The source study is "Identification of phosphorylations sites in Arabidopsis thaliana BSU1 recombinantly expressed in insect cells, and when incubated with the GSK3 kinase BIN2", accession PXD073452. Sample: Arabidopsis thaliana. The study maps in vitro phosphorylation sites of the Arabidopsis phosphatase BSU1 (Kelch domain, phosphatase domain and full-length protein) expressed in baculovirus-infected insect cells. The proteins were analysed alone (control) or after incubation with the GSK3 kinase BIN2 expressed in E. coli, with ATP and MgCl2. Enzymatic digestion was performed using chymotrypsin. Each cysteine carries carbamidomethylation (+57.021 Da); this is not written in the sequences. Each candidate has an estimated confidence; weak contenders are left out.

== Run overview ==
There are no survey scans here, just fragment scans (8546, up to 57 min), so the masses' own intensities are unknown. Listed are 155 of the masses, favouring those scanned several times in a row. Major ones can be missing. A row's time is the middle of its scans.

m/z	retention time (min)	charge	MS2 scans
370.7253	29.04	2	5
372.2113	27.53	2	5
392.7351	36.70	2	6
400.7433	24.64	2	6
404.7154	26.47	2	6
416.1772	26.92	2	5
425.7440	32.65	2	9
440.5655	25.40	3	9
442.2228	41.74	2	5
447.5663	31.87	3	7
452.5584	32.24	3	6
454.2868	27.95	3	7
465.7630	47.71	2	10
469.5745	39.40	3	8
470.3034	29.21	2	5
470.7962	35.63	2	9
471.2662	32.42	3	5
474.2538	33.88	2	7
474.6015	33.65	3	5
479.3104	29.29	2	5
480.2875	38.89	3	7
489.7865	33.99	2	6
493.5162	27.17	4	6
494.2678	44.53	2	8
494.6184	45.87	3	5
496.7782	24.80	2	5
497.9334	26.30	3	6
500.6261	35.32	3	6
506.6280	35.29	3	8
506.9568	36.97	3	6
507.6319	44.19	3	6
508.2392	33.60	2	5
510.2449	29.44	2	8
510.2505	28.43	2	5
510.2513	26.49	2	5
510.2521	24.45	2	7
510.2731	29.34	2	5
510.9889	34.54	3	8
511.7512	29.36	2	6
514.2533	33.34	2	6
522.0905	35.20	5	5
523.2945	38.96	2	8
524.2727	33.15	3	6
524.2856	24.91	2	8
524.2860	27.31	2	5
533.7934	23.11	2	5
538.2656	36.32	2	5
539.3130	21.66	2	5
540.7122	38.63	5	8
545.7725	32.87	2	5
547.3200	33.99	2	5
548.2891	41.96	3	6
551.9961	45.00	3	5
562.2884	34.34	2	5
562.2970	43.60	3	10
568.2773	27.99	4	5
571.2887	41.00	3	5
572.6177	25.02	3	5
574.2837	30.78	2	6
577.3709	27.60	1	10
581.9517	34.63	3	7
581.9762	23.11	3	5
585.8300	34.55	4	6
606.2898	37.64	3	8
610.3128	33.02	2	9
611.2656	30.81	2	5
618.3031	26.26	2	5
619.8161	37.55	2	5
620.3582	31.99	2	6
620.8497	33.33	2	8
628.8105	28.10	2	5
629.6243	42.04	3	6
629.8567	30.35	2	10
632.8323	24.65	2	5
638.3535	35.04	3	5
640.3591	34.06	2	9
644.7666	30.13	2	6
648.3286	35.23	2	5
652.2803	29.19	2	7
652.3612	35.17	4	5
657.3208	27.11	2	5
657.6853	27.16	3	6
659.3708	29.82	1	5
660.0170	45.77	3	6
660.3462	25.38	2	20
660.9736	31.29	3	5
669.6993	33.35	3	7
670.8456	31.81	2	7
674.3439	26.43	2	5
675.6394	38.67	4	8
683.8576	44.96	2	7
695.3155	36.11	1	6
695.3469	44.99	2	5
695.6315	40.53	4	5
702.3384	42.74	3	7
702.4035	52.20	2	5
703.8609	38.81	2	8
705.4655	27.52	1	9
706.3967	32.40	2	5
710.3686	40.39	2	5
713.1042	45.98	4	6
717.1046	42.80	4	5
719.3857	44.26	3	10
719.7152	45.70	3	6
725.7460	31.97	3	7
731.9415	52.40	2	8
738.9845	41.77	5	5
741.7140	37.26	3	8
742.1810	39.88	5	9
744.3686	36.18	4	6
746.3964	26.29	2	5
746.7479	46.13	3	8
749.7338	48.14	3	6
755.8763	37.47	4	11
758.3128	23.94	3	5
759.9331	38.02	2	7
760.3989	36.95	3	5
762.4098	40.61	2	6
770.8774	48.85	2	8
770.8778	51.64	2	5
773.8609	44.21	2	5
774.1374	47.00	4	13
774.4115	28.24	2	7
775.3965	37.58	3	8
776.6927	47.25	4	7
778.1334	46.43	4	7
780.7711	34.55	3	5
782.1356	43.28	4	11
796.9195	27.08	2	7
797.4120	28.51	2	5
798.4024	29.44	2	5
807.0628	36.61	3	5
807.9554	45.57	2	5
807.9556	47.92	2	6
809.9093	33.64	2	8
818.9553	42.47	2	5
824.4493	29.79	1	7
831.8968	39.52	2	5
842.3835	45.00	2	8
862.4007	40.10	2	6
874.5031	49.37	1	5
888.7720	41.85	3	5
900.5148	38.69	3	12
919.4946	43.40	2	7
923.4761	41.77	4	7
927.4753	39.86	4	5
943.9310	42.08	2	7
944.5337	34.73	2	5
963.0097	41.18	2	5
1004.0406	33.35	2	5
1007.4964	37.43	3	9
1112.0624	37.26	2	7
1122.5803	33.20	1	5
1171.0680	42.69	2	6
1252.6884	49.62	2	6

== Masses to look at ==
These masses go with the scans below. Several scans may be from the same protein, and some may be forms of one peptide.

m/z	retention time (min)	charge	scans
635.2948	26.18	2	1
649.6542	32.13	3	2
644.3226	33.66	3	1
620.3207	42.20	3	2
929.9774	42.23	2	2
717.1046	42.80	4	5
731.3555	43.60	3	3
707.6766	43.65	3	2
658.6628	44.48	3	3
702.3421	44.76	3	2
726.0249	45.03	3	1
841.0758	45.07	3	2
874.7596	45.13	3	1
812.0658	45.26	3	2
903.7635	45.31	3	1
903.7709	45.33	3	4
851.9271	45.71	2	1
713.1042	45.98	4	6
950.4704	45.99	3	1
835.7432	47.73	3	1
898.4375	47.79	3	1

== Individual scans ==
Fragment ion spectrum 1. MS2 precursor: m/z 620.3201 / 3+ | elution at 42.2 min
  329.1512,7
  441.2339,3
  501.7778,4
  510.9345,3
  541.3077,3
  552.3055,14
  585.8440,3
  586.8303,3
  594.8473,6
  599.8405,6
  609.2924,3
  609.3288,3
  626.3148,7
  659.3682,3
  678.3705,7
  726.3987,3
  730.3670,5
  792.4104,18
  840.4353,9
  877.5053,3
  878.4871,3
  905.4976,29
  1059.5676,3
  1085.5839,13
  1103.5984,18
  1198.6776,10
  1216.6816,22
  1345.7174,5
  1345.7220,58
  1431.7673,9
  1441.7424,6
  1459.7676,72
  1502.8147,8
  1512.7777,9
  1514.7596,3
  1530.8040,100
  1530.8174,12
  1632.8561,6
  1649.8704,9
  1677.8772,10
Ion assignments:
329.1512 y2+ +FY
541.3077 b5+
678.3705 b6+ +H
792.4104 b7+ +N
905.4976 b8+ +L
501.7778 b9++ +P
1103.5984 b10+ +T
552.3055 b10++
1216.6816 b11+ +I
1345.7220 b12+ +E
1459.7676 b13+ +N
1530.8040 b14+ +A
1677.8772 b15+ +F
1085.5839 b10-H2O+
1198.6776 b11-H2O+
599.8405 b11-H2O++
1441.7424 b13-H2O+
1512.7777 b14-H2O+
877.5053 a8+
1431.7673 a13+
1502.8147 a14+
1649.8704 a15+
441.2339 int PTIE
626.3148 int PTIENA
Proposed peptide: RLAEAHNLPTIENAFY
ID confidence: 0.99
Other possibilities: none in contention

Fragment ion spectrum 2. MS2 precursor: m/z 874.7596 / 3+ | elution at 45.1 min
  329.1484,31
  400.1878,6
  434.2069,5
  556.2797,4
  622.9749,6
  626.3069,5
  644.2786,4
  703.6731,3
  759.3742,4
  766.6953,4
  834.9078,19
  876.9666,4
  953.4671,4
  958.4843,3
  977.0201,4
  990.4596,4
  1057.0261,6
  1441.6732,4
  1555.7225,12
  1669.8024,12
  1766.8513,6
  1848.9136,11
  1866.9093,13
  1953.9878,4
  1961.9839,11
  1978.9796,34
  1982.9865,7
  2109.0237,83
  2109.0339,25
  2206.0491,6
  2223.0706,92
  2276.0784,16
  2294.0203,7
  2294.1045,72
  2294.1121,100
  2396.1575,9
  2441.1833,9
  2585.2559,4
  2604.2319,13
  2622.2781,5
Relative to scan 1, this peptide measures about 763.32 Da heavier. The peaks in common include that scan's y2+. Moved by the same mass: scan 1's b6+ to 1441.6732 (b13+ here), b7+ to 1555.7225 (b14+ here), b10+ to 1866.9093 (b17+ here), b12+ to 2109.0237 (b19+ here), b13+ to 2223.0706 (b20+ here).
Ion assignments:
329.1484 y2+ +FY
400.1878 y3+ +A
1441.6732 b13+
1555.7225 b14+ +N
834.9078 b15++ +L
1866.9093 b17+ +PT
2109.0237 b19+ +IE
2223.0706 b20+ +N
2294.1045 b21+ +A
2441.1833 b22+ +F
1848.9136 b17-H2O+
1961.9839 b18-H2O+
2206.0491 b20-NH3+
2276.0784 b21-H2O+
Proposed peptide: TSEIAM(+15.99)DRLAEAHNLPTIENAFY
ID confidence: 0.90
Other possibilities: none in contention

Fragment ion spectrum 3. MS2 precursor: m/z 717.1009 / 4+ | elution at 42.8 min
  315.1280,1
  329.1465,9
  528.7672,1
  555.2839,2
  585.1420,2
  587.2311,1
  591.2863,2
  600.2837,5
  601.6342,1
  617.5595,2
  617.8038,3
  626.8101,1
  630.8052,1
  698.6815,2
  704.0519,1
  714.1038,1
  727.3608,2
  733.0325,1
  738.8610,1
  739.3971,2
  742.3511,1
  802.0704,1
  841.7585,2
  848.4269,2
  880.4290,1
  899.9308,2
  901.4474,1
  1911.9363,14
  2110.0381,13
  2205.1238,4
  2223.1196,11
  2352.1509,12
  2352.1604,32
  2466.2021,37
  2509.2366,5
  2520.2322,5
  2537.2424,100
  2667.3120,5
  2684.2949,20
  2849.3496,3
Compared with scan 2, this peptide measures about 243.12 Da heavier. The peaks in common include scan 2's y2+. Shifted by that mass: that scan's b17+ to 2110.0381 (b19+ here), b19+ to 2352.1604 (b21+ here), b20+ to 2466.2021 (b22+ here), b21+ to 2537.2424 (b23+ here), b22+ to 2684.2949 (b24+ here).
Ion assignments:
329.1465 y2+ +FY
738.8610 b13++
899.9308 b16++ +AHN
600.2837 b16+++
1911.9363 b17+ +L
2110.0381 b19+ +PT
2223.1196 b20+ +I
2352.1604 b21+ +E
2466.2021 b22+ +N
2537.2424 b23+ +A
2684.2949 b24+ +F
2205.1238 b20-H2O+
2520.2322 b23-NH3+
2509.2366 a23+
315.1280 int ENA
Proposed peptide: RSTSEIAM(+15.99)DRLAEAHNLPTIENAFY
ID confidence: 0.90
Other possibilities: none in contention

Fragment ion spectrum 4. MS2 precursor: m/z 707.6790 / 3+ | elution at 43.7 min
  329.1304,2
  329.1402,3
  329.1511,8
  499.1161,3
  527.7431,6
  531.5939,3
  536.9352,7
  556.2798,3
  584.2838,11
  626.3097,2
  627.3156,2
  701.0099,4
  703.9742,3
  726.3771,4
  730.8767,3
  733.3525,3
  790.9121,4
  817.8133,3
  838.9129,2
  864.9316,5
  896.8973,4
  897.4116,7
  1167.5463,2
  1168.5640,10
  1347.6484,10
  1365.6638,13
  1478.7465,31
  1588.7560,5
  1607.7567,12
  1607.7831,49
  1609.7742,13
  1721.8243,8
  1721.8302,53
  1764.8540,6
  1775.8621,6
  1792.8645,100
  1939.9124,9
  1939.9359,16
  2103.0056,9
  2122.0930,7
Against scan 2, this peptide measures about 501.24 Da lighter. The peaks in common include that scan's y2+. Moved by the same mass, divided by the ion's charge: that scan's b15++ to 584.2838 (b10++ here), b17+ to 1365.6638 (b12+ here), b19+ to 1607.7831 (b14+ here), b20+ to 1721.8302 (b15+ here), b21+ to 1792.8645 (b16+ here).
Ion assignments:
329.1511 y2+ +FY
527.7431 b9++
1167.5463 b10+ +L
584.2838 b10++
1365.6638 b12+ +PT
1478.7465 b13+ +I
1607.7831 b14+ +E
1721.8302 b15+ +N
1792.8645 b16+ +A
1939.9359 b17+ +F
1347.6484 b12-H2O+
730.8767 b13-H2O++
1775.8621 b16-NH3+
Proposed peptide: M(+15.99)DRLAEAHNLPTIENAFY
ID confidence: 0.90
Other possibilities: none in contention

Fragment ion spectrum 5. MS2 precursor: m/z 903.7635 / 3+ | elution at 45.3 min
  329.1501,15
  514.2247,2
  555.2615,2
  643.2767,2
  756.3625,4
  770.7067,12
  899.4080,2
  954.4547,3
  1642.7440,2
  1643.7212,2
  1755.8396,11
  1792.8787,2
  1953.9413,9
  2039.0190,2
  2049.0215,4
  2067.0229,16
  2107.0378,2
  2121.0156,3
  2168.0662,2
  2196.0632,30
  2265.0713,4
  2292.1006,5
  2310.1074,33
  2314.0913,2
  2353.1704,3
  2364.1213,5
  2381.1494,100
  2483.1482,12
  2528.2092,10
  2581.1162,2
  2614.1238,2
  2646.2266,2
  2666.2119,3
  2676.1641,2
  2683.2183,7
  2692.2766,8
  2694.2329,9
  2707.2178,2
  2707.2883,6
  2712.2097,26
Against scan 2, this peptide measures about 87.01 Da heavier. The peaks in common include that scan's y2+. Moved by the same mass: scan 2's b14+ to 1642.7440 (b15+ here), b17+ to 1953.9413 (b18+ here), b19+ to 2196.0632 (b20+ here), b20+ to 2310.1074 (b21+ here), b21+ to 2381.1494 (b22+ here).
Ion assignments:
329.1501 y2+ +FY
514.2247 y4+ +NA
643.2767 y5+ +E
756.3625 y6+ +I
954.4547 y8+ +PT
2121.0156 y18+
1642.7440 b15+
1755.8396 b16+ +L
1953.9413 b18+ +PT
2067.0229 b19+ +I
2196.0632 b20+ +E
2310.1074 b21+ +N
2381.1494 b22+ +A
2528.2092 b23+ +F
2049.0215 b19-H2O+
2292.1006 b21-H2O+
2364.1213 b22-NH3+
2039.0190 a19+
2168.0662 a20+
Proposed peptide: STSEIAM(+15.99)DRLAEAHNLPTIENAFY
ID confidence: 0.90
Other possibilities: none in contention

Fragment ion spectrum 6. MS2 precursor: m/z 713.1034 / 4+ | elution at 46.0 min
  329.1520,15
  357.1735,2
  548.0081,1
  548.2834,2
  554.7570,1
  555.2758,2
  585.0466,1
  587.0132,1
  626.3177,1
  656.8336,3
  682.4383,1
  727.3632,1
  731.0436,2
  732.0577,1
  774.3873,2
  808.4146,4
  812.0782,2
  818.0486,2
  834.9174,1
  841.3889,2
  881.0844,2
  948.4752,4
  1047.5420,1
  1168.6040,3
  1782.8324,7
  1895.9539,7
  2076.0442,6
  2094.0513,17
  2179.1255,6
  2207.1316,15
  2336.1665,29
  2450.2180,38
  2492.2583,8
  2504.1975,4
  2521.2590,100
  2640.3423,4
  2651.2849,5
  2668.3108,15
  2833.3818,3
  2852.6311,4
Compared with scan 3, the neutral mass is about 15.99 Da lighter. The peaks in common include scan 3's y2+. Shifted by that mass: that scan's b17+ to 1895.9539, b19+ to 2094.0513, b20+ to 2207.1316, b21+ to 2336.1665, b22+ to 2450.2180.
Ion assignments:
329.1520 y2+ +FY
834.9174 b15++
1782.8324 b16+ +N
1895.9539 b17+ +L
948.4752 b17++
2094.0513 b19+ +PT
1047.5420 b19++
2207.1316 b20+ +I
2336.1665 b21+ +E
1168.6040 b21++
2450.2180 b22+ +N
2521.2590 b23+ +A
2668.3108 b24+ +F
727.3632 b7-H2O+
2076.0442 b19-H2O+
2504.1975 b23-NH3+
2651.2849 b24-NH3+
2640.3423 a24+
555.2758 int PTIEN
626.3177 int PTIENA
Proposed peptide: RSTSEIAMDRLAEAHNLPTIENAFY
ID confidence: 0.90
Other possibilities: none in contention

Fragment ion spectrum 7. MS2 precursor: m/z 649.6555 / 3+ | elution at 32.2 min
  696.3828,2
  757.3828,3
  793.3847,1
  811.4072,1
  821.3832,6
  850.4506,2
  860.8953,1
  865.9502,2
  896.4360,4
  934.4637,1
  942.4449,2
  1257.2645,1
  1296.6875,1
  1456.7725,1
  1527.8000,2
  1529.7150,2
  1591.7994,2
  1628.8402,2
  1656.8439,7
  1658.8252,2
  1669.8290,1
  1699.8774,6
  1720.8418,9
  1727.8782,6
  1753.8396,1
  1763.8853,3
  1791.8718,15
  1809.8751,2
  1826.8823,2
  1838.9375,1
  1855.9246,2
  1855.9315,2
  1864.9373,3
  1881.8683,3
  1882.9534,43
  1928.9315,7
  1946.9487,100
Ion assignments:
696.3828 y6+
811.4072 y7+ +D
942.4449 y8+ +M
821.3832 b7+
934.4637 b8+ +I
1591.7994 b14+
1720.8418 b15+ +E
1791.8718 b16+ +A
896.4360 b16++
793.3847 y7-H2O+
757.3828 b7-CH4SO+
1527.8000 b14-CH4SO+
1656.8439 b15-CH4SO+
1727.8782 b16-CH4SO+
1763.8853 a16+
1946.9487 p+
Proposed peptide: IM(+15.99)RSTSEIAMDRLAEAH
ID confidence: 0.99
Other possibilities: none in contention

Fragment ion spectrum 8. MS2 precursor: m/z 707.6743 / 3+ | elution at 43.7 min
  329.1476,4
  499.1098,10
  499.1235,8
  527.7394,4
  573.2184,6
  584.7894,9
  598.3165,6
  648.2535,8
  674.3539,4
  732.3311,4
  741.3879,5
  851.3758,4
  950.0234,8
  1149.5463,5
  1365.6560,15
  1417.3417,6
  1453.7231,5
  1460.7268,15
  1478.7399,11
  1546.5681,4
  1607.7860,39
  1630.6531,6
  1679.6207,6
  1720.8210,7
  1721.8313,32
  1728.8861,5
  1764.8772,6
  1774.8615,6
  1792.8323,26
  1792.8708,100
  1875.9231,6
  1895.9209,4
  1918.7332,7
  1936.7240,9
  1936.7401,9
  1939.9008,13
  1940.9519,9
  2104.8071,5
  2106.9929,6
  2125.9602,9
The same precursor as scan 4 and at about the same time. Shared peaks include that scan's b9++, b12+, b13+, b14+, b15+, b16+, b17+ and y2+.
Ion assignments:
329.1476 y2+ +FY
732.3311 b6+
527.7394 b9++ +AHN
1365.6560 b12+ +LPT
1478.7399 b13+ +I
1607.7860 b14+ +E
1721.8313 b15+ +N
1792.8708 b16+ +A
1939.9008 b17+ +F
1149.5463 b10-H2O+
1460.7268 b13-H2O+
1774.8615 b16-H2O+
1875.9231 b17-CH4SO+
1764.8772 a16+
Proposed peptide: M(+15.99)DRLAEAHNLPTIENAFY
ID confidence: 0.90
Other possibilities: none in contention

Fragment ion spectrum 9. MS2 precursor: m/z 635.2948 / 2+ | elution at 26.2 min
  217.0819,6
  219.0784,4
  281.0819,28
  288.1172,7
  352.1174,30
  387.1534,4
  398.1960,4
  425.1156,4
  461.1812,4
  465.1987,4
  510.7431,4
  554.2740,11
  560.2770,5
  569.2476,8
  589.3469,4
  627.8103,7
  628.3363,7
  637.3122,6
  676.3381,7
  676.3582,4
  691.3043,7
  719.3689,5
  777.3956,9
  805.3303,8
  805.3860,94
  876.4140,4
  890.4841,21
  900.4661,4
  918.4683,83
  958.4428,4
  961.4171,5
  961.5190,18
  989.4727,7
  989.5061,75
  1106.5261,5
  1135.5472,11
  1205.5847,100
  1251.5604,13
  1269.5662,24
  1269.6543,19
Ion assignments:
281.0819 y2+ +M(+15.99)D
352.1174 y3+ +A
465.1987 y4+ +I
676.3381 b6+
805.3860 b7+ +E
918.4683 b8+ +I
989.5061 b9+ +A
217.0819 y2-CH4SO+
288.1172 y3-CH4SO+
900.4661 b8-H2O+
777.3956 a7+
219.0784 int AM(+15.99)
Proposed peptide: IMRSTSEIAM(+15.99)D
ID confidence: 0.90
Other possibilities: none in contention

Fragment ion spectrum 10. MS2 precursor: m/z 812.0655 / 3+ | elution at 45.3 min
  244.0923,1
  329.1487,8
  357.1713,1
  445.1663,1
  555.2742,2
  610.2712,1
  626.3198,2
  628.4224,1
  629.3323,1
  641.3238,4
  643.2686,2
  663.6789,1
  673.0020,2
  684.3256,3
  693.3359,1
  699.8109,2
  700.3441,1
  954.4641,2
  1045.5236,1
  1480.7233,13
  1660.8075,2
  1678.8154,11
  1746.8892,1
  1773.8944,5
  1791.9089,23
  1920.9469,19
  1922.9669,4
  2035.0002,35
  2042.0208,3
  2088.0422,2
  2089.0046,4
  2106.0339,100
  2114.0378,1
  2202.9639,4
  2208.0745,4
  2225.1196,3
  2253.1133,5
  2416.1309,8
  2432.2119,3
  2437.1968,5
Relative to scan 2, this peptide measures about 188.08 Da lighter. The peaks in common include scan 2's y2+. Shifted by that mass: scan 2's b17+ to 1678.8154 (b15+ here), b19+ to 1920.9469 (b17+ here), b20+ to 2035.0002 (b18+ here), b21+ to 2106.0339 (b19+ here), b22+ to 2253.1133 (b20+ here).
Ion assignments:
329.1487 y2+ +FY
643.2686 y5+ +ENA
954.4641 y8+ +PTI
684.3256 b12++
1480.7233 b13+ +L
1678.8154 b15+ +PT
1791.9089 b16+ +I
1920.9469 b17+ +E
2035.0002 b18+ +N
2106.0339 b19+ +A
2253.1133 b20+ +F
1660.8075 b15-H2O+
1773.8944 b16-H2O+
2042.0208 b19-CH4SO+
2088.0422 b19-H2O+
2089.0046 b19-NH3+
2225.1196 a20+
244.0923 int EN
555.2742 int PTIEN
626.3198 int PTIENA
Proposed peptide: EIAM(+15.99)DRLAEAHNLPTIENAFY
ID confidence: 0.90
Other possibilities: none in contention

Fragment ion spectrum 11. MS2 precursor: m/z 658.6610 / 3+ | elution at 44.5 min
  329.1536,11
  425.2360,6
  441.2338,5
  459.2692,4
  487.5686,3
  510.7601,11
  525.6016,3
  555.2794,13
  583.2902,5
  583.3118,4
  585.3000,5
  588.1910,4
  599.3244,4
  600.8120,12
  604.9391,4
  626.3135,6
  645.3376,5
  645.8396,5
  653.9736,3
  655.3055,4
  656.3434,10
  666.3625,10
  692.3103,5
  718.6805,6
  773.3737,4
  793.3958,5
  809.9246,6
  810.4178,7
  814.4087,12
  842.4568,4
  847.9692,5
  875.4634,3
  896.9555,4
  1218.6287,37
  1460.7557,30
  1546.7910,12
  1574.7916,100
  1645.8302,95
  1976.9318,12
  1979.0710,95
Compared with scan 1, this peptide measures about 115.02 Da heavier. Recurring here: scan 1's y2+. Moved by the same mass: scan 1's b5+ to 656.3434 (b6+ here), b6+ to 793.3958 (b7+ here), b10+ to 1218.6287 (b11+ here), b12+ to 1460.7557 (b13+ here), b13+ to 1574.7916 (b14+ here).
Ion assignments:
329.1536 y2+ +FY
585.3000 b5+
656.3434 b6+ +A
793.3958 b7+ +H
510.7601 b9++ +NL
1218.6287 b11+ +PT
666.3625 b12++ +I
1460.7557 b13+ +E
1574.7916 b14+ +N
1645.8302 b15+ +A
896.9555 b16++ +F
600.8120 b11-H2O++
814.4087 b15-H2O++
441.2338 int PTIE
555.2794 int PTIEN
626.3135 int PTIENA
Proposed peptide: DRLAEAHNLPTIENAFY
ID confidence: 0.99
Other possibilities: none in contention

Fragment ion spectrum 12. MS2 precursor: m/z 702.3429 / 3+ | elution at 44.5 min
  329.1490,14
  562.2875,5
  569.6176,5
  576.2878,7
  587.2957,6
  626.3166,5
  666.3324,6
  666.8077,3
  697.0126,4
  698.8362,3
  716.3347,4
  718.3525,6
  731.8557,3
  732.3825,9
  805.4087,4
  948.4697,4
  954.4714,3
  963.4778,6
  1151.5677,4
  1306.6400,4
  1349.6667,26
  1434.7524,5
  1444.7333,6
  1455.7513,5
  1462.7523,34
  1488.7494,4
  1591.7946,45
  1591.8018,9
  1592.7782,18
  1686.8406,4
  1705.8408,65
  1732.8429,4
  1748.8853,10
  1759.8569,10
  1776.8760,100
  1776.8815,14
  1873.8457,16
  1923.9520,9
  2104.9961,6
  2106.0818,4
Relative to scan 8, the neutral mass is about 15.99 Da lighter. The peaks in common include that scan's y2+. Shifted by that mass: scan 8's b12+ to 1349.6667, b13+ to 1462.7523, b14+ to 1591.7946, b15+ to 1705.8408, b16+ to 1776.8760.
Ion assignments:
329.1490 y2+ +FY
587.2957 b5+
1151.5677 b10+
576.2878 b10++
1349.6667 b12+ +PT
1462.7523 b13+ +I
1591.7946 b14+ +E
1705.8408 b15+ +N
1776.8760 b16+ +A
1923.9520 b17+ +F
666.3324 b12-H2O++
1444.7333 b13-H2O+
1759.8569 b16-NH3+
1434.7524 a13+
1748.8853 a16+
626.3166 int PTIENA
Proposed peptide: MDRLAEAHNLPTIENAFY
ID confidence: 0.99
Other possibilities: none in contention

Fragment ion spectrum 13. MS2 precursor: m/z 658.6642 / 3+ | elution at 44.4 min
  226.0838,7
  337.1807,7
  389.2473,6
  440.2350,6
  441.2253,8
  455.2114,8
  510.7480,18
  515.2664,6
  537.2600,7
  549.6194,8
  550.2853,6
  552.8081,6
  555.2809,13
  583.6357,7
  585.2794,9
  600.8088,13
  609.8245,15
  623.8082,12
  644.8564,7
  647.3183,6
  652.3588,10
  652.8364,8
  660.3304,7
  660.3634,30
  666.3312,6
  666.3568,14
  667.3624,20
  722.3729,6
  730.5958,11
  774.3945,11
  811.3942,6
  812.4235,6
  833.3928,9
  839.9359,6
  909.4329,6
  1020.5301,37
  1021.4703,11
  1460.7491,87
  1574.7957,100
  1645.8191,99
The same precursor as scan 11 and at about the same time. The peaks in common include scan 11's b12++, b13+, b14+ and b15+.
Ion assignments:
1020.5301 b9+
609.8245 b11++ +PT
666.3568 b12++ +I
1460.7491 b13+ +E
1574.7957 b14+ +N
1645.8191 b15+ +A
550.2853 b10-H2O++
600.8088 b11-H2O++
722.3729 b13-NH3++
555.2809 int PTIEN
Proposed peptide: DRLAEAHNLPTIENAFY
ID confidence: 0.85
Other possibilities: none in contention

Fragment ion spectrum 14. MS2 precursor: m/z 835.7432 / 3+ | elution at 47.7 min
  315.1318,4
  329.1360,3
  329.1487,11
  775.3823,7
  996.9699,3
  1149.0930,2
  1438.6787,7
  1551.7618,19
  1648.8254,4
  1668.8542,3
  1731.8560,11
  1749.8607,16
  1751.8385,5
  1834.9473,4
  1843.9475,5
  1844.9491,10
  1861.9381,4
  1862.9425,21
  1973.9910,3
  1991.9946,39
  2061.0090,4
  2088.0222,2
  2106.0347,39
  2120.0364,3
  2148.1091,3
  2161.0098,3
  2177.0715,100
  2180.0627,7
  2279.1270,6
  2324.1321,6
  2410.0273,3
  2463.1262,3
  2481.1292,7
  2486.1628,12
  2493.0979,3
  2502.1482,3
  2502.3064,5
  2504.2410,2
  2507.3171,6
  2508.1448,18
Against scan 6, the neutral mass is about 344.18 Da lighter. Shared peaks include scan 6's y2+. Moved by the same mass: scan 6's b16+ to 1438.6787 (b13+ here), b17+ to 1551.7618 (b14+ here), b19+ to 1749.8607 (b16+ here), b20+ to 1862.9425 (b17+ here), b21+ to 1991.9946 (b18+ here).
Ion assignments:
329.1487 y2+ +FY
1973.9910 y17+
1438.6787 b13+
1551.7618 b14+ +L
1648.8254 b15+ +P
1749.8607 b16+ +T
1862.9425 b17+ +I
1991.9946 b18+ +E
2106.0347 b19+ +N
2177.0715 b20+ +A
2324.1321 b21+ +F
1731.8560 b16-H2O+
1844.9491 b17-H2O+
2088.0222 b19-H2O+
1834.9473 a17+
315.1318 int ENA
Proposed peptide: SEIAMDRLAEAHNLPTIENAFY
ID confidence: 0.90
Other possibilities: none in contention

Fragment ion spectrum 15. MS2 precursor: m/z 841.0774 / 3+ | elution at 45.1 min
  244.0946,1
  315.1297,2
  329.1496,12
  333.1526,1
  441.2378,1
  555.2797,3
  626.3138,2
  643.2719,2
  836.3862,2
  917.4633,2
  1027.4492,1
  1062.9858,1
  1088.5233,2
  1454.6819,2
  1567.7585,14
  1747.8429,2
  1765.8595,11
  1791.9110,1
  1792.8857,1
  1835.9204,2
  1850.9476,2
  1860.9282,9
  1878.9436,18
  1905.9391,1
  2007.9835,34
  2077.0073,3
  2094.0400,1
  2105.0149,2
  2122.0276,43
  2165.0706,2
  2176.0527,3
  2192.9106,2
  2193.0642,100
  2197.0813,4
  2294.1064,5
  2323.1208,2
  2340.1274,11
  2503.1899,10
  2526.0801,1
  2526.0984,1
Against scan 14, the neutral mass is about 16.00 Da heavier. The peaks in common include that scan's y2+. Shifted by that mass: that scan's b13+ to 1454.6819, b14+ to 1567.7585, b16+ to 1765.8595, b17+ to 1878.9436, b18+ to 2007.9835.
Ion assignments:
329.1496 y2+ +FY
643.2719 y5+ +ENA
1454.6819 b13+
1567.7585 b14+ +L
1765.8595 b16+ +PT
1878.9436 b17+ +I
2007.9835 b18+ +E
2122.0276 b19+ +N
2193.0642 b20+ +A
2340.1274 b21+ +F
1747.8429 b16-H2O+
1860.9282 b17-H2O+
2105.0149 b19-NH3+
2176.0527 b20-NH3+
1088.5233 b20-NH3++
2323.1208 b21-NH3+
1850.9476 a17+
2094.0400 a19+
2165.0706 a20+
244.0946 int EN
315.1297 int ENA
441.2378 int PTIE
555.2797 int PTIEN
626.3138 int PTIENA
Proposed peptide: SEIAM(+15.99)DRLAEAHNLPTIENAFY
ID confidence: 0.90
Other possibilities: none in contention

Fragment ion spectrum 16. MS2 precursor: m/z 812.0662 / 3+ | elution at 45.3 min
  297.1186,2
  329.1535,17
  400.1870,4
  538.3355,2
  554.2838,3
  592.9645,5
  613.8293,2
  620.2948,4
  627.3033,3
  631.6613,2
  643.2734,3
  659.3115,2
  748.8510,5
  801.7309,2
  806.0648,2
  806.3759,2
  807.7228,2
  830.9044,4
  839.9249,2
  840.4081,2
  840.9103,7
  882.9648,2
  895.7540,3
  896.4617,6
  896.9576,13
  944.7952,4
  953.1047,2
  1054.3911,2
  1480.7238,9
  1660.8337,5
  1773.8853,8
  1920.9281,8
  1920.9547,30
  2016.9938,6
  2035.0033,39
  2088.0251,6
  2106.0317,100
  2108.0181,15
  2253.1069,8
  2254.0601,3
Same precursor as scan 10 and at about the same time. The peaks in common include that scan's b13+, b17+, b18+, b19+, b20+, y2+ and y5+.
Ion assignments:
329.1535 y2+ +FY
400.1870 y3+ +A
643.2734 y5+ +EN
627.3033 b11++
1480.7238 b13+ +NL
839.9249 b15++ +PT
896.4617 b16++ +I
1920.9547 b17+ +E
2035.0033 b18+ +N
2106.0317 b19+ +A
2253.1069 b20+ +F
1660.8337 b15-H2O+
830.9044 b15-H2O++
1773.8853 b16-H2O+
2016.9938 b18-H2O+
2088.0251 b19-H2O+
806.0648 p-H2O+++
Proposed peptide: EIAM(+15.99)DRLAEAHNLPTIENAFY
ID confidence: 0.90
Other possibilities: none in contention

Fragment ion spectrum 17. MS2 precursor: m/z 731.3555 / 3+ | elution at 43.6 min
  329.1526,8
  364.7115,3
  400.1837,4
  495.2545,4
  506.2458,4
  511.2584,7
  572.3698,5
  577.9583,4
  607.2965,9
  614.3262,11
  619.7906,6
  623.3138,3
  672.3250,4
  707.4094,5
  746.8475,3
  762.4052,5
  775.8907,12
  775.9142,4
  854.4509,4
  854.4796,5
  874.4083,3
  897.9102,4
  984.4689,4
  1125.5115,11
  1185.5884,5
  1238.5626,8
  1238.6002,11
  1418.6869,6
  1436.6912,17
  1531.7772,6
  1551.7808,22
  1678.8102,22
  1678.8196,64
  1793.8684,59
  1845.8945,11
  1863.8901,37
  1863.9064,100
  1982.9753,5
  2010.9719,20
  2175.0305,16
Compared with scan 4, the neutral mass is about 71.03 Da heavier. Recurring here: that scan's y2+. Moved by the same mass, divided by the ion's charge: scan 4's b10+ to 1238.6002 (b11+ here), b10++ to 619.7906 (b11++ here), b12+ to 1436.6912 (b13+ here), b14+ to 1678.8196 (b15+ here), b16+ to 1863.9064 (b17+ here).
Ion assignments:
329.1526 y2+ +FY
400.1837 y3+ +A
874.4083 b8+
506.2458 b9++ +H
1125.5115 b10+ +N
1238.6002 b11+ +L
619.7906 b11++
1436.6912 b13+ +PT
1678.8196 b15+ +IE
1863.9064 b17+ +NA
2010.9719 b18+ +F
1418.6869 b13-H2O+
1531.7772 b14-H2O+
1845.8945 b17-H2O+
1982.9753 a18+
Proposed peptide: AM(+15.99)DRLAEAHNLPTIENAFY
ID confidence: 0.99
Other possibilities: none in contention

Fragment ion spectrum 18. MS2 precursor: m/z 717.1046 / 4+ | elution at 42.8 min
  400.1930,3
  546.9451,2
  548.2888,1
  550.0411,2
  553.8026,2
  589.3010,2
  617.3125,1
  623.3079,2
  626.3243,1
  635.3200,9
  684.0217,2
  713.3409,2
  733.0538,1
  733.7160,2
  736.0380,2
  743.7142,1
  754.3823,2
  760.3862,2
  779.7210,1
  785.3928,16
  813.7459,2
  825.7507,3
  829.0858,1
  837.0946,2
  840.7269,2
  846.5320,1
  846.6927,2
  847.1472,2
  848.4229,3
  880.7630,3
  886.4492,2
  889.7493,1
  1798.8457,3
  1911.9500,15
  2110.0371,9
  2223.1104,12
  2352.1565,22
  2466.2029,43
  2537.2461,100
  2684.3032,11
Same precursor as scan 3 and at about the same time. The peaks in common include scan 3's b17+, b19+, b20+, b21+, b22+, b23+ and b24+.
Ion assignments:
1798.8457 b16+
1911.9500 b17+ +L
2110.0371 b19+ +PT
2223.1104 b20+ +I
2352.1565 b21+ +E
2466.2029 b22+ +N
2537.2461 b23+ +A
2684.3032 b24+ +F
Proposed peptide: RSTSEIAM(+15.99)DRLAEAHNLPTIENAFY
ID confidence: 0.80
Other possibilities: none in contention

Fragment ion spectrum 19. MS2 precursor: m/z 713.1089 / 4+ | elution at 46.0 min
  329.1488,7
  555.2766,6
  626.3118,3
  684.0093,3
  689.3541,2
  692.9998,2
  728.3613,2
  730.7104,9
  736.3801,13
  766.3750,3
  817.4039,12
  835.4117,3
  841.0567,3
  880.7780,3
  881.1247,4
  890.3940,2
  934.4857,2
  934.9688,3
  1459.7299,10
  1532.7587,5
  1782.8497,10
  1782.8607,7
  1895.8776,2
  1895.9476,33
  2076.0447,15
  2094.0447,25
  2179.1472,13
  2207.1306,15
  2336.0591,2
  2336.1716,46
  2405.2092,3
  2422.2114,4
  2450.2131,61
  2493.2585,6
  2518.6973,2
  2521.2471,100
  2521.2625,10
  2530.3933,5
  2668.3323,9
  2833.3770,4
Same precursor as scan 6 and at about the same time. Recurring here: that scan's b17+, b19+, b20+, b21+, b22+, b23+, b24+ and y2+.
Ion assignments:
329.1488 y2+ +FY
766.3750 b14++
1782.8497 b16+ +HN
1895.9476 b17+ +L
2094.0447 b19+ +PT
2207.1306 b20+ +I
736.3801 b20+++
2336.1716 b21+ +E
2450.2131 b22+ +N
817.4039 b22+++
2521.2471 b23+ +A
2668.3323 b24+ +F
728.3613 b7-NH3+
2076.0447 b19-H2O+
2422.2114 a22+
2493.2585 a23+
555.2766 int PTIEN
626.3118 int PTIENA
Proposed peptide: RSTSEIAMDRLAEAHNLPTIENAFY
ID confidence: 0.90
Other possibilities: none in contention

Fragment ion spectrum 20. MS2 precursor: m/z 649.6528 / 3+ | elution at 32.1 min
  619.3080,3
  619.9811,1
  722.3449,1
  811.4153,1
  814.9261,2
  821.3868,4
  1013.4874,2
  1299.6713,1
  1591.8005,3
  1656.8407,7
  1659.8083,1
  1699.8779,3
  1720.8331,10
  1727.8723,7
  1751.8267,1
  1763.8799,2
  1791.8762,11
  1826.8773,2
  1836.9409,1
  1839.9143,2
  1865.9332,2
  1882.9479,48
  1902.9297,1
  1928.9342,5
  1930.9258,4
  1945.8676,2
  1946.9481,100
Same precursor as scan 7 and at about the same time. Recurring here: that scan's b7+, b14+, b15+, b16+ and y7+.
Ion assignments:
811.4153 y7+
1013.4874 y9+ +AM
722.3449 y13++
821.3868 b7+
1591.8005 b14+
1720.8331 b15+ +E
1791.8762 b16+ +A
619.3080 y11-H2O++
1656.8407 b15-CH4SO+
1727.8723 b16-CH4SO+
1763.8799 a16+
1946.9481 p+
Proposed peptide: IM(+15.99)RSTSEIAMDRLAEAH
ID confidence: 0.90
Other possibilities: none in contention

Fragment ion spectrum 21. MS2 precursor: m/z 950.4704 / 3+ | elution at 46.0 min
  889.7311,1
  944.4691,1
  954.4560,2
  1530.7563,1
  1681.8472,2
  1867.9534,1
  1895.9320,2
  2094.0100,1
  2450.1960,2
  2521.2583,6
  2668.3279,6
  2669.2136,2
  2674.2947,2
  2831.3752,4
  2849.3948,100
Same neutral mass as scan 6, at another charge and at about the same time. The peaks in common include that scan's b17+, b19+, b22+, b23+ and b24+.
Ion assignments:
954.4560 y8+
1895.9320 b17+
2094.0100 b19+ +PT
2450.1960 b22+ +IEN
2521.2583 b23+ +A
2668.3279 b24+ +F
944.4691 p-H2O+++
2849.3948 p+
Proposed peptide: RSTSEIAMDRLAEAHNLPTIENAFY
ID confidence: 0.60
Other possibilities: none in contention

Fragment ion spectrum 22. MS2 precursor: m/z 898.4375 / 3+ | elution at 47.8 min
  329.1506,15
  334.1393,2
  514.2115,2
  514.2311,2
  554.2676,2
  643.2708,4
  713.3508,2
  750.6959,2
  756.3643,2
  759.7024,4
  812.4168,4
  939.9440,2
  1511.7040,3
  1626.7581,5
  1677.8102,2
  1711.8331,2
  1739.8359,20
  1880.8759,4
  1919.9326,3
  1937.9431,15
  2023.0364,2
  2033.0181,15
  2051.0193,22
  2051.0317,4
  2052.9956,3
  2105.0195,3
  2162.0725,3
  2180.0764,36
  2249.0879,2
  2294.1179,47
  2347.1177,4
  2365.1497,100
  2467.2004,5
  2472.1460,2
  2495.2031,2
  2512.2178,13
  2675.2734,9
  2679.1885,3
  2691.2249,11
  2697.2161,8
Against scan 5, the neutral mass is about 15.98 Da lighter. Recurring here: scan 5's y2+, y4+, y5+ and y6+. Moved by the same mass: that scan's b15+ to 1626.7581, b16+ to 1739.8359, b18+ to 1937.9431, b19+ to 2051.0193, b20+ to 2180.0764.
Ion assignments:
329.1506 y2+ +FY
514.2311 y4+ +NA
643.2708 y5+ +E
756.3643 y6+ +I
2105.0195 y18+
1626.7581 b15+
1739.8359 b16+ +L
1937.9431 b18+ +PT
2051.0193 b19+ +I
2180.0764 b20+ +E
2294.1179 b21+ +N
2365.1497 b22+ +A
2512.2178 b23+ +F
1919.9326 b18-H2O+
2033.0181 b19-H2O+
2162.0725 b20-H2O+
2495.2031 b23-NH3+
2023.0364 a19+
Proposed peptide: STSEIAMDRLAEAHNLPTIENAFY
ID confidence: 0.90
Other possibilities: none in contention

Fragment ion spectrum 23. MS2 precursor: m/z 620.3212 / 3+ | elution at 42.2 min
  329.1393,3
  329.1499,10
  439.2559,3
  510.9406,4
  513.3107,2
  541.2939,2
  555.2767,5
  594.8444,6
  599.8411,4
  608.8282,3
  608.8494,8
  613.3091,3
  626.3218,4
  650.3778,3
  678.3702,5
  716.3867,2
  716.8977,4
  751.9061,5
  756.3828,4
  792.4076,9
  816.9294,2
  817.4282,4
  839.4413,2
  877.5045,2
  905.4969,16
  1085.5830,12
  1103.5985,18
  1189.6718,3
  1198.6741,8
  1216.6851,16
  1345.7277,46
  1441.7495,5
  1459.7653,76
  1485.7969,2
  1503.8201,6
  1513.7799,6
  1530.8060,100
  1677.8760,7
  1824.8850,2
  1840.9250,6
Same precursor as scan 1 and at about the same time. Shared peaks include scan 1's b8+, b10+, b11+, b12+, b13+, b14+, b15+ and y2+.
Ion assignments:
329.1499 y2+ +FY
678.3702 b6+
792.4076 b7+ +N
905.4969 b8+ +L
1103.5985 b10+ +PT
1216.6851 b11+ +I
608.8494 b11++
1345.7277 b12+ +E
1459.7653 b13+ +N
1530.8060 b14+ +A
1677.8760 b15+ +F
839.4413 b15++
1085.5830 b10-H2O+
1198.6741 b11-H2O+
599.8411 b11-H2O++
1441.7495 b13-H2O+
1513.7799 b14-NH3+
650.3778 a6+
877.5045 a8+
555.2767 int PTIEN
Proposed peptide: RLAEAHNLPTIENAFY
ID confidence: 0.99
Other possibilities: none in contention

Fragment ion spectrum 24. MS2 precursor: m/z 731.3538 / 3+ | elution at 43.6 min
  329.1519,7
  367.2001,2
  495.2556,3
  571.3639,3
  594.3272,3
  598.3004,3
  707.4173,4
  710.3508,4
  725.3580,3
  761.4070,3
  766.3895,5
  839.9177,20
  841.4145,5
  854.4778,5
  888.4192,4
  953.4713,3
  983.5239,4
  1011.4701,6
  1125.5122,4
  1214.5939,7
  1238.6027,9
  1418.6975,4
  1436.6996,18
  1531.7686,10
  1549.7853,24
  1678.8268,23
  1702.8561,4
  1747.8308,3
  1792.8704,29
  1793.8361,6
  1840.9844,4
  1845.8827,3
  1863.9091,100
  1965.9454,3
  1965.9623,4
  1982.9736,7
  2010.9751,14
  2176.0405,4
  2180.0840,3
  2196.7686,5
The same precursor as scan 17 and at about the same time. The peaks in common include scan 17's b10+, b11+, b13+, b15+, b17+, b18+ and y2+.
Ion assignments:
329.1519 y2+ +FY
1702.8561 y15+
1011.4701 b9+
1125.5122 b10+ +N
1238.6027 b11+ +L
1436.6996 b13+ +PT
1549.7853 b14+ +I
1678.8268 b15+ +E
839.9177 b15++
1792.8704 b16+ +N
1863.9091 b17+ +A
2010.9751 b18+ +F
1418.6975 b13-H2O+
1531.7686 b14-H2O+
766.3895 b14-H2O++
888.4192 b16-NH3++
1845.8827 b17-H2O+
1982.9736 a18+
725.3580 p-H2O+++
Proposed peptide: AM(+15.99)DRLAEAHNLPTIENAFY
ID confidence: 0.98
Other possibilities: none in contention

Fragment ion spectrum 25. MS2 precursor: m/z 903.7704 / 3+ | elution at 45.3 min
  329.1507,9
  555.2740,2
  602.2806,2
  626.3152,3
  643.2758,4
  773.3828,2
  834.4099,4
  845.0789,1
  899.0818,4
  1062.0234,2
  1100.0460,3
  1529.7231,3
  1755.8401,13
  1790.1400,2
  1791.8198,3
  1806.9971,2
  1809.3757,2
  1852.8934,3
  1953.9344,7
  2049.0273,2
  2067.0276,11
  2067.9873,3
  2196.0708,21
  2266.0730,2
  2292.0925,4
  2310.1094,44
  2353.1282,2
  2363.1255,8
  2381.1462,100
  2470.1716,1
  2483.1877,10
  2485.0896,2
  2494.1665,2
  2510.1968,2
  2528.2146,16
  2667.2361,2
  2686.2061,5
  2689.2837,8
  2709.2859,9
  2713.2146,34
The same precursor as scan 5 and at about the same time. Recurring here: scan 5's b18+, b19+, b20+, b21+, b22+, b23+, y2+ and y5+.
Ion assignments:
329.1507 y2+ +FY
643.2758 y5+ +ENA
1755.8401 b16+
1852.8934 b17+ +P
1953.9344 b18+ +T
2067.0276 b19+ +I
2196.0708 b20+ +E
2310.1094 b21+ +N
2381.1462 b22+ +A
2528.2146 b23+ +F
2049.0273 b19-H2O+
2292.0925 b21-H2O+
2363.1255 b22-H2O+
2510.1968 b23-H2O+
2709.2859 p+
626.3152 int PTIENA
Proposed peptide: STSEIAM(+15.99)DRLAEAHNLPTIENAFY
ID confidence: 0.90
Other possibilities: none in contention

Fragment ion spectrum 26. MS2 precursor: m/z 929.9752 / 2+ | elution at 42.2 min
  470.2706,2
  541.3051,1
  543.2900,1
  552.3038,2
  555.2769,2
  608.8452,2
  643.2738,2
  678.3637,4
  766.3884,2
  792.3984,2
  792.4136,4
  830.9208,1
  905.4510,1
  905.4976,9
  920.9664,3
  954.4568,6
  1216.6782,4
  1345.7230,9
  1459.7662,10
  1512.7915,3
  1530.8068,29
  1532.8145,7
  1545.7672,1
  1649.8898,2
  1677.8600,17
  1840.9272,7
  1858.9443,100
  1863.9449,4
Same neutral mass as scan 1, in a different charge state and at about the same time. Shared peaks include that scan's b7+, b8+, b10++, b11+, b12+, b13+, b14+ and b15+.
Ion assignments:
643.2738 y5+
954.4568 y8+ +PTI
470.2706 b4+
541.3051 b5+ +A
678.3637 b6+ +H
792.4136 b7+ +N
905.4976 b8+ +L
552.3038 b10++ +PT
1216.6782 b11+ +I
608.8452 b11++
1345.7230 b12+ +E
1459.7662 b13+ +N
1530.8068 b14+ +A
1677.8600 b15+ +F
543.2900 b10-H2O++
1512.7915 b14-H2O+
830.9208 b15-NH3++
920.9664 p-H2O++
1858.9443 p+
555.2769 int PTIEN
Proposed peptide: RLAEAHNLPTIENAFY
ID confidence: 0.99
Other possibilities: none in contention

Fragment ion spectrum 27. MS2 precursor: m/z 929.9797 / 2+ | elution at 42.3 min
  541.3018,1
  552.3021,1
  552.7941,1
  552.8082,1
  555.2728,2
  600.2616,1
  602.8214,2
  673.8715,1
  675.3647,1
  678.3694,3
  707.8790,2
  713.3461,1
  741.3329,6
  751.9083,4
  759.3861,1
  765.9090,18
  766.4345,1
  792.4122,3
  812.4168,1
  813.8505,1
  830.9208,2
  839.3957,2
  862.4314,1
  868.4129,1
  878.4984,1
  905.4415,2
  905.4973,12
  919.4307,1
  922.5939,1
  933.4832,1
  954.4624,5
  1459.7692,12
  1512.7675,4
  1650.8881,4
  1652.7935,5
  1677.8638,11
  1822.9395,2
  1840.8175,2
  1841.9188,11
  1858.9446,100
The same neutral mass as scan 23, in a different charge state and at about the same time. The peaks in common include scan 23's b6+, b7+, b8+, b13+ and b15+.
Ion assignments:
954.4624 y8+
678.3694 b6+
792.4122 b7+ +N
905.4973 b8+ +L
552.3021 b10++ +PT
1459.7692 b13+ +IEN
765.9090 b14++ +A
1677.8638 b15+ +F
839.3957 y7-H2O+
830.9208 b15-NH3++
1858.9446 p+
552.8082 b10++ isotope
Proposed peptide: RLAEAHNLPTIENAFY
ID confidence: 0.99
Other possibilities: none in contention

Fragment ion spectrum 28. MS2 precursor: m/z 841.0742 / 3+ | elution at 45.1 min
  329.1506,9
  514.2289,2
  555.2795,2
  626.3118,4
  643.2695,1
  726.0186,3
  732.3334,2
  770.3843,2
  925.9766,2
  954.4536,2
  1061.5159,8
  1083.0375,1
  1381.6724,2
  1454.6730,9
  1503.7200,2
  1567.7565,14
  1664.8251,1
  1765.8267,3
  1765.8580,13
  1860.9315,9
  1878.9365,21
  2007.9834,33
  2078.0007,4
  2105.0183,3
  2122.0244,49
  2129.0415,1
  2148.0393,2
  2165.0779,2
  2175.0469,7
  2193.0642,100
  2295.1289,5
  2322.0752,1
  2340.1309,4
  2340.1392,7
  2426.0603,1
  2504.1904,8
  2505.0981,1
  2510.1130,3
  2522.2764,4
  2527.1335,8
Same precursor as scan 15 and at about the same time. Recurring here: that scan's b16+, b17+, b18+, b19+, b20+, b21+, y2+ and y5+.
Ion assignments:
329.1506 y2+ +FY
514.2289 y4+ +NA
643.2695 y5+ +E
954.4536 y8+ +PTI
1454.6730 b13+
1567.7565 b14+ +L
1765.8580 b16+ +PT
1878.9365 b17+ +I
2007.9834 b18+ +E
2122.0244 b19+ +N
1061.5159 b19++
2193.0642 b20+ +A
2340.1309 b21+ +F
1860.9315 b17-H2O+
2175.0469 b20-H2O+
2165.0779 a20+
555.2795 int PTIEN
626.3118 int PTIENA
Proposed peptide: SEIAM(+15.99)DRLAEAHNLPTIENAFY
ID confidence: 0.90
Other possibilities: none in contention

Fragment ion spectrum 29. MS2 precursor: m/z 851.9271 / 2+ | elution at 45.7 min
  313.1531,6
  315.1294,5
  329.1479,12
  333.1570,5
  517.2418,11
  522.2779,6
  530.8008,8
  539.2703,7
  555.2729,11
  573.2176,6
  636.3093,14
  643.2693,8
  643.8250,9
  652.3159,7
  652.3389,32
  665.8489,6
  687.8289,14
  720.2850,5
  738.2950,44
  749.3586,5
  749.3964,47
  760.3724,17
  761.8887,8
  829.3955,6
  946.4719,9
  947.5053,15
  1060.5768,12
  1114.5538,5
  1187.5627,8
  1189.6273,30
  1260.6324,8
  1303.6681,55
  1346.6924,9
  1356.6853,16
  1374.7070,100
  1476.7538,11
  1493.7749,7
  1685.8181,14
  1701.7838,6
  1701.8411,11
Relative to scan 26, the neutral mass is about 156.10 Da lighter. Shared peaks include that scan's y5+. Shifted by that mass, divided by the ion's charge: that scan's b7+ to 636.3093 (b6+ here), b8+ to 749.3964 (b7+ here), b11+ to 1060.5768 (b10+ here), b11++ to 530.8008 (b10++ here), b12+ to 1189.6273 (b11+ here).
Ion assignments:
329.1479 y2+ +FY
643.2693 y5+ +ENA
636.3093 b6+
749.3964 b7+ +L
947.5053 b9+ +PT
1060.5768 b10+ +I
530.8008 b10++
1189.6273 b11+ +E
1303.6681 b12+ +N
652.3389 b12++
1374.7070 b13+ +A
522.2779 b10-NH3++
643.8250 b12-NH3++
1356.6853 b13-H2O+
315.1294 int ENA
333.1570 int NAF
Proposed peptide: LAEAHNLPTIENAFY
ID confidence: 0.99
Other possibilities: none in contention

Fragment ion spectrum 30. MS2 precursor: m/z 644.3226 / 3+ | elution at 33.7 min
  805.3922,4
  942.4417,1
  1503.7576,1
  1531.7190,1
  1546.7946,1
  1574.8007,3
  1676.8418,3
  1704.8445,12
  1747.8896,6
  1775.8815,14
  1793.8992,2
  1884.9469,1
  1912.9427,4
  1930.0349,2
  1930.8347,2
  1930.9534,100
Against scan 20, this peptide measures about 15.99 Da lighter. Shifted by that mass: scan 20's b7+ to 805.3922, b15+ to 1704.8445, b16+ to 1775.8815.
Ion assignments:
942.4417 y8+
805.3922 b7+
1704.8445 b15+
1775.8815 b16+ +A
1676.8418 a15+
1747.8896 a16+
1930.9534 p+
Proposed peptide: IMRSTSEIAMDRLAEAH
ID confidence: 0.85
Other possibilities: none in contention

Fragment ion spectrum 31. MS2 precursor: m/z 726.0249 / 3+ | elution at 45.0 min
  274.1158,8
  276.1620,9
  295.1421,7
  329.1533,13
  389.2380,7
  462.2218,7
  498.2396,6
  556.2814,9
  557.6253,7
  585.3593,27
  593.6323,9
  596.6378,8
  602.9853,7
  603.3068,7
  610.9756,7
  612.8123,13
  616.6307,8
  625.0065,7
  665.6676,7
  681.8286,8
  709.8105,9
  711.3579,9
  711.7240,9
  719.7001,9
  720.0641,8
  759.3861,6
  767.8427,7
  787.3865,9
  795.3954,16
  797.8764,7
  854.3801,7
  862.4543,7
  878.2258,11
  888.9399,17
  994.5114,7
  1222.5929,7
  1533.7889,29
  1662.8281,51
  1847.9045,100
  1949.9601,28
Relative to scan 24, this peptide measures about 15.99 Da lighter. Shared peaks include scan 24's y2+. Shifted by that mass: that scan's b11+ to 1222.5929, b14+ to 1533.7889, b15+ to 1662.8281, b17+ to 1847.9045.
Ion assignments:
329.1533 y2+ +FY
795.3954 y14++
787.3865 b7+
498.2396 b9++ +AH
1222.5929 b11+ +NL
1533.7889 b14+ +PTI
1662.8281 b15+ +E
888.9399 b16++ +N
1847.9045 b17+ +A
759.3861 a7+
Proposed peptide: AMDRLAEAHNLPTIENAFY
ID confidence: 0.90
Other possibilities: none in contention

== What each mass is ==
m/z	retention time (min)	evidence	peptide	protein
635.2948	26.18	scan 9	IMRSTSEIAM(+15.99)D	BSU1
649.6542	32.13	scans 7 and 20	IM(+15.99)RSTSEIAMDRLAEAH	BSU1
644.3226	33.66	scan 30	IMRSTSEIAMDRLAEAH	BSU1
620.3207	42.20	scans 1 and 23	RLAEAHNLPTIENAFY	BSU1
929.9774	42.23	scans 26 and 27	RLAEAHNLPTIENAFY	BSU1
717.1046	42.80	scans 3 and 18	RSTSEIAM(+15.99)DRLAEAHNLPTIENAFY	BSU1
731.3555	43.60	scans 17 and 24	AM(+15.99)DRLAEAHNLPTIENAFY	BSU1
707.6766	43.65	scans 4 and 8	M(+15.99)DRLAEAHNLPTIENAFY	BSU1
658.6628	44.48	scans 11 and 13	DRLAEAHNLPTIENAFY	BSU1
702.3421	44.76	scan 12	MDRLAEAHNLPTIENAFY	BSU1
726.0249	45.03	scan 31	AMDRLAEAHNLPTIENAFY	BSU1
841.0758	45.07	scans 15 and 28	SEIAM(+15.99)DRLAEAHNLPTIENAFY	BSU1
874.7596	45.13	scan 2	TSEIAM(+15.99)DRLAEAHNLPTIENAFY	BSU1
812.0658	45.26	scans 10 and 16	EIAM(+15.99)DRLAEAHNLPTIENAFY	BSU1
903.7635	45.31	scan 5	STSEIAM(+15.99)DRLAEAHNLPTIENAFY	BSU1
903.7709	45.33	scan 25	STSEIAM(+15.99)DRLAEAHNLPTIENAFY	BSU1
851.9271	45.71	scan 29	LAEAHNLPTIENAFY	BSU1
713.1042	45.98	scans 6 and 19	RSTSEIAMDRLAEAHNLPTIENAFY	BSU1
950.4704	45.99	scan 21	RSTSEIAMDRLAEAHNLPTIENAFY (uncertain)	BSU1, if the peptide is right
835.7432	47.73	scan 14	SEIAMDRLAEAHNLPTIENAFY	BSU1
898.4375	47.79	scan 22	STSEIAMDRLAEAHNLPTIENAFY	BSU1

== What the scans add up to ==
- Scans 1, 2, 3, 4, 5, 6, 7, 8, 9, 10, 11, 12, 13, 14, 15, 16, 17, 19, 20, 22, 23, 24, 25, 26, 27, 28, 29, 30 and 31: 12 peptides of Serine/threonine-protein phosphatase BSU1 (BSU1, Q9LR78). These scans cover residues 390-416 of its 793 residues. Scans 18 and 21 may belong here too.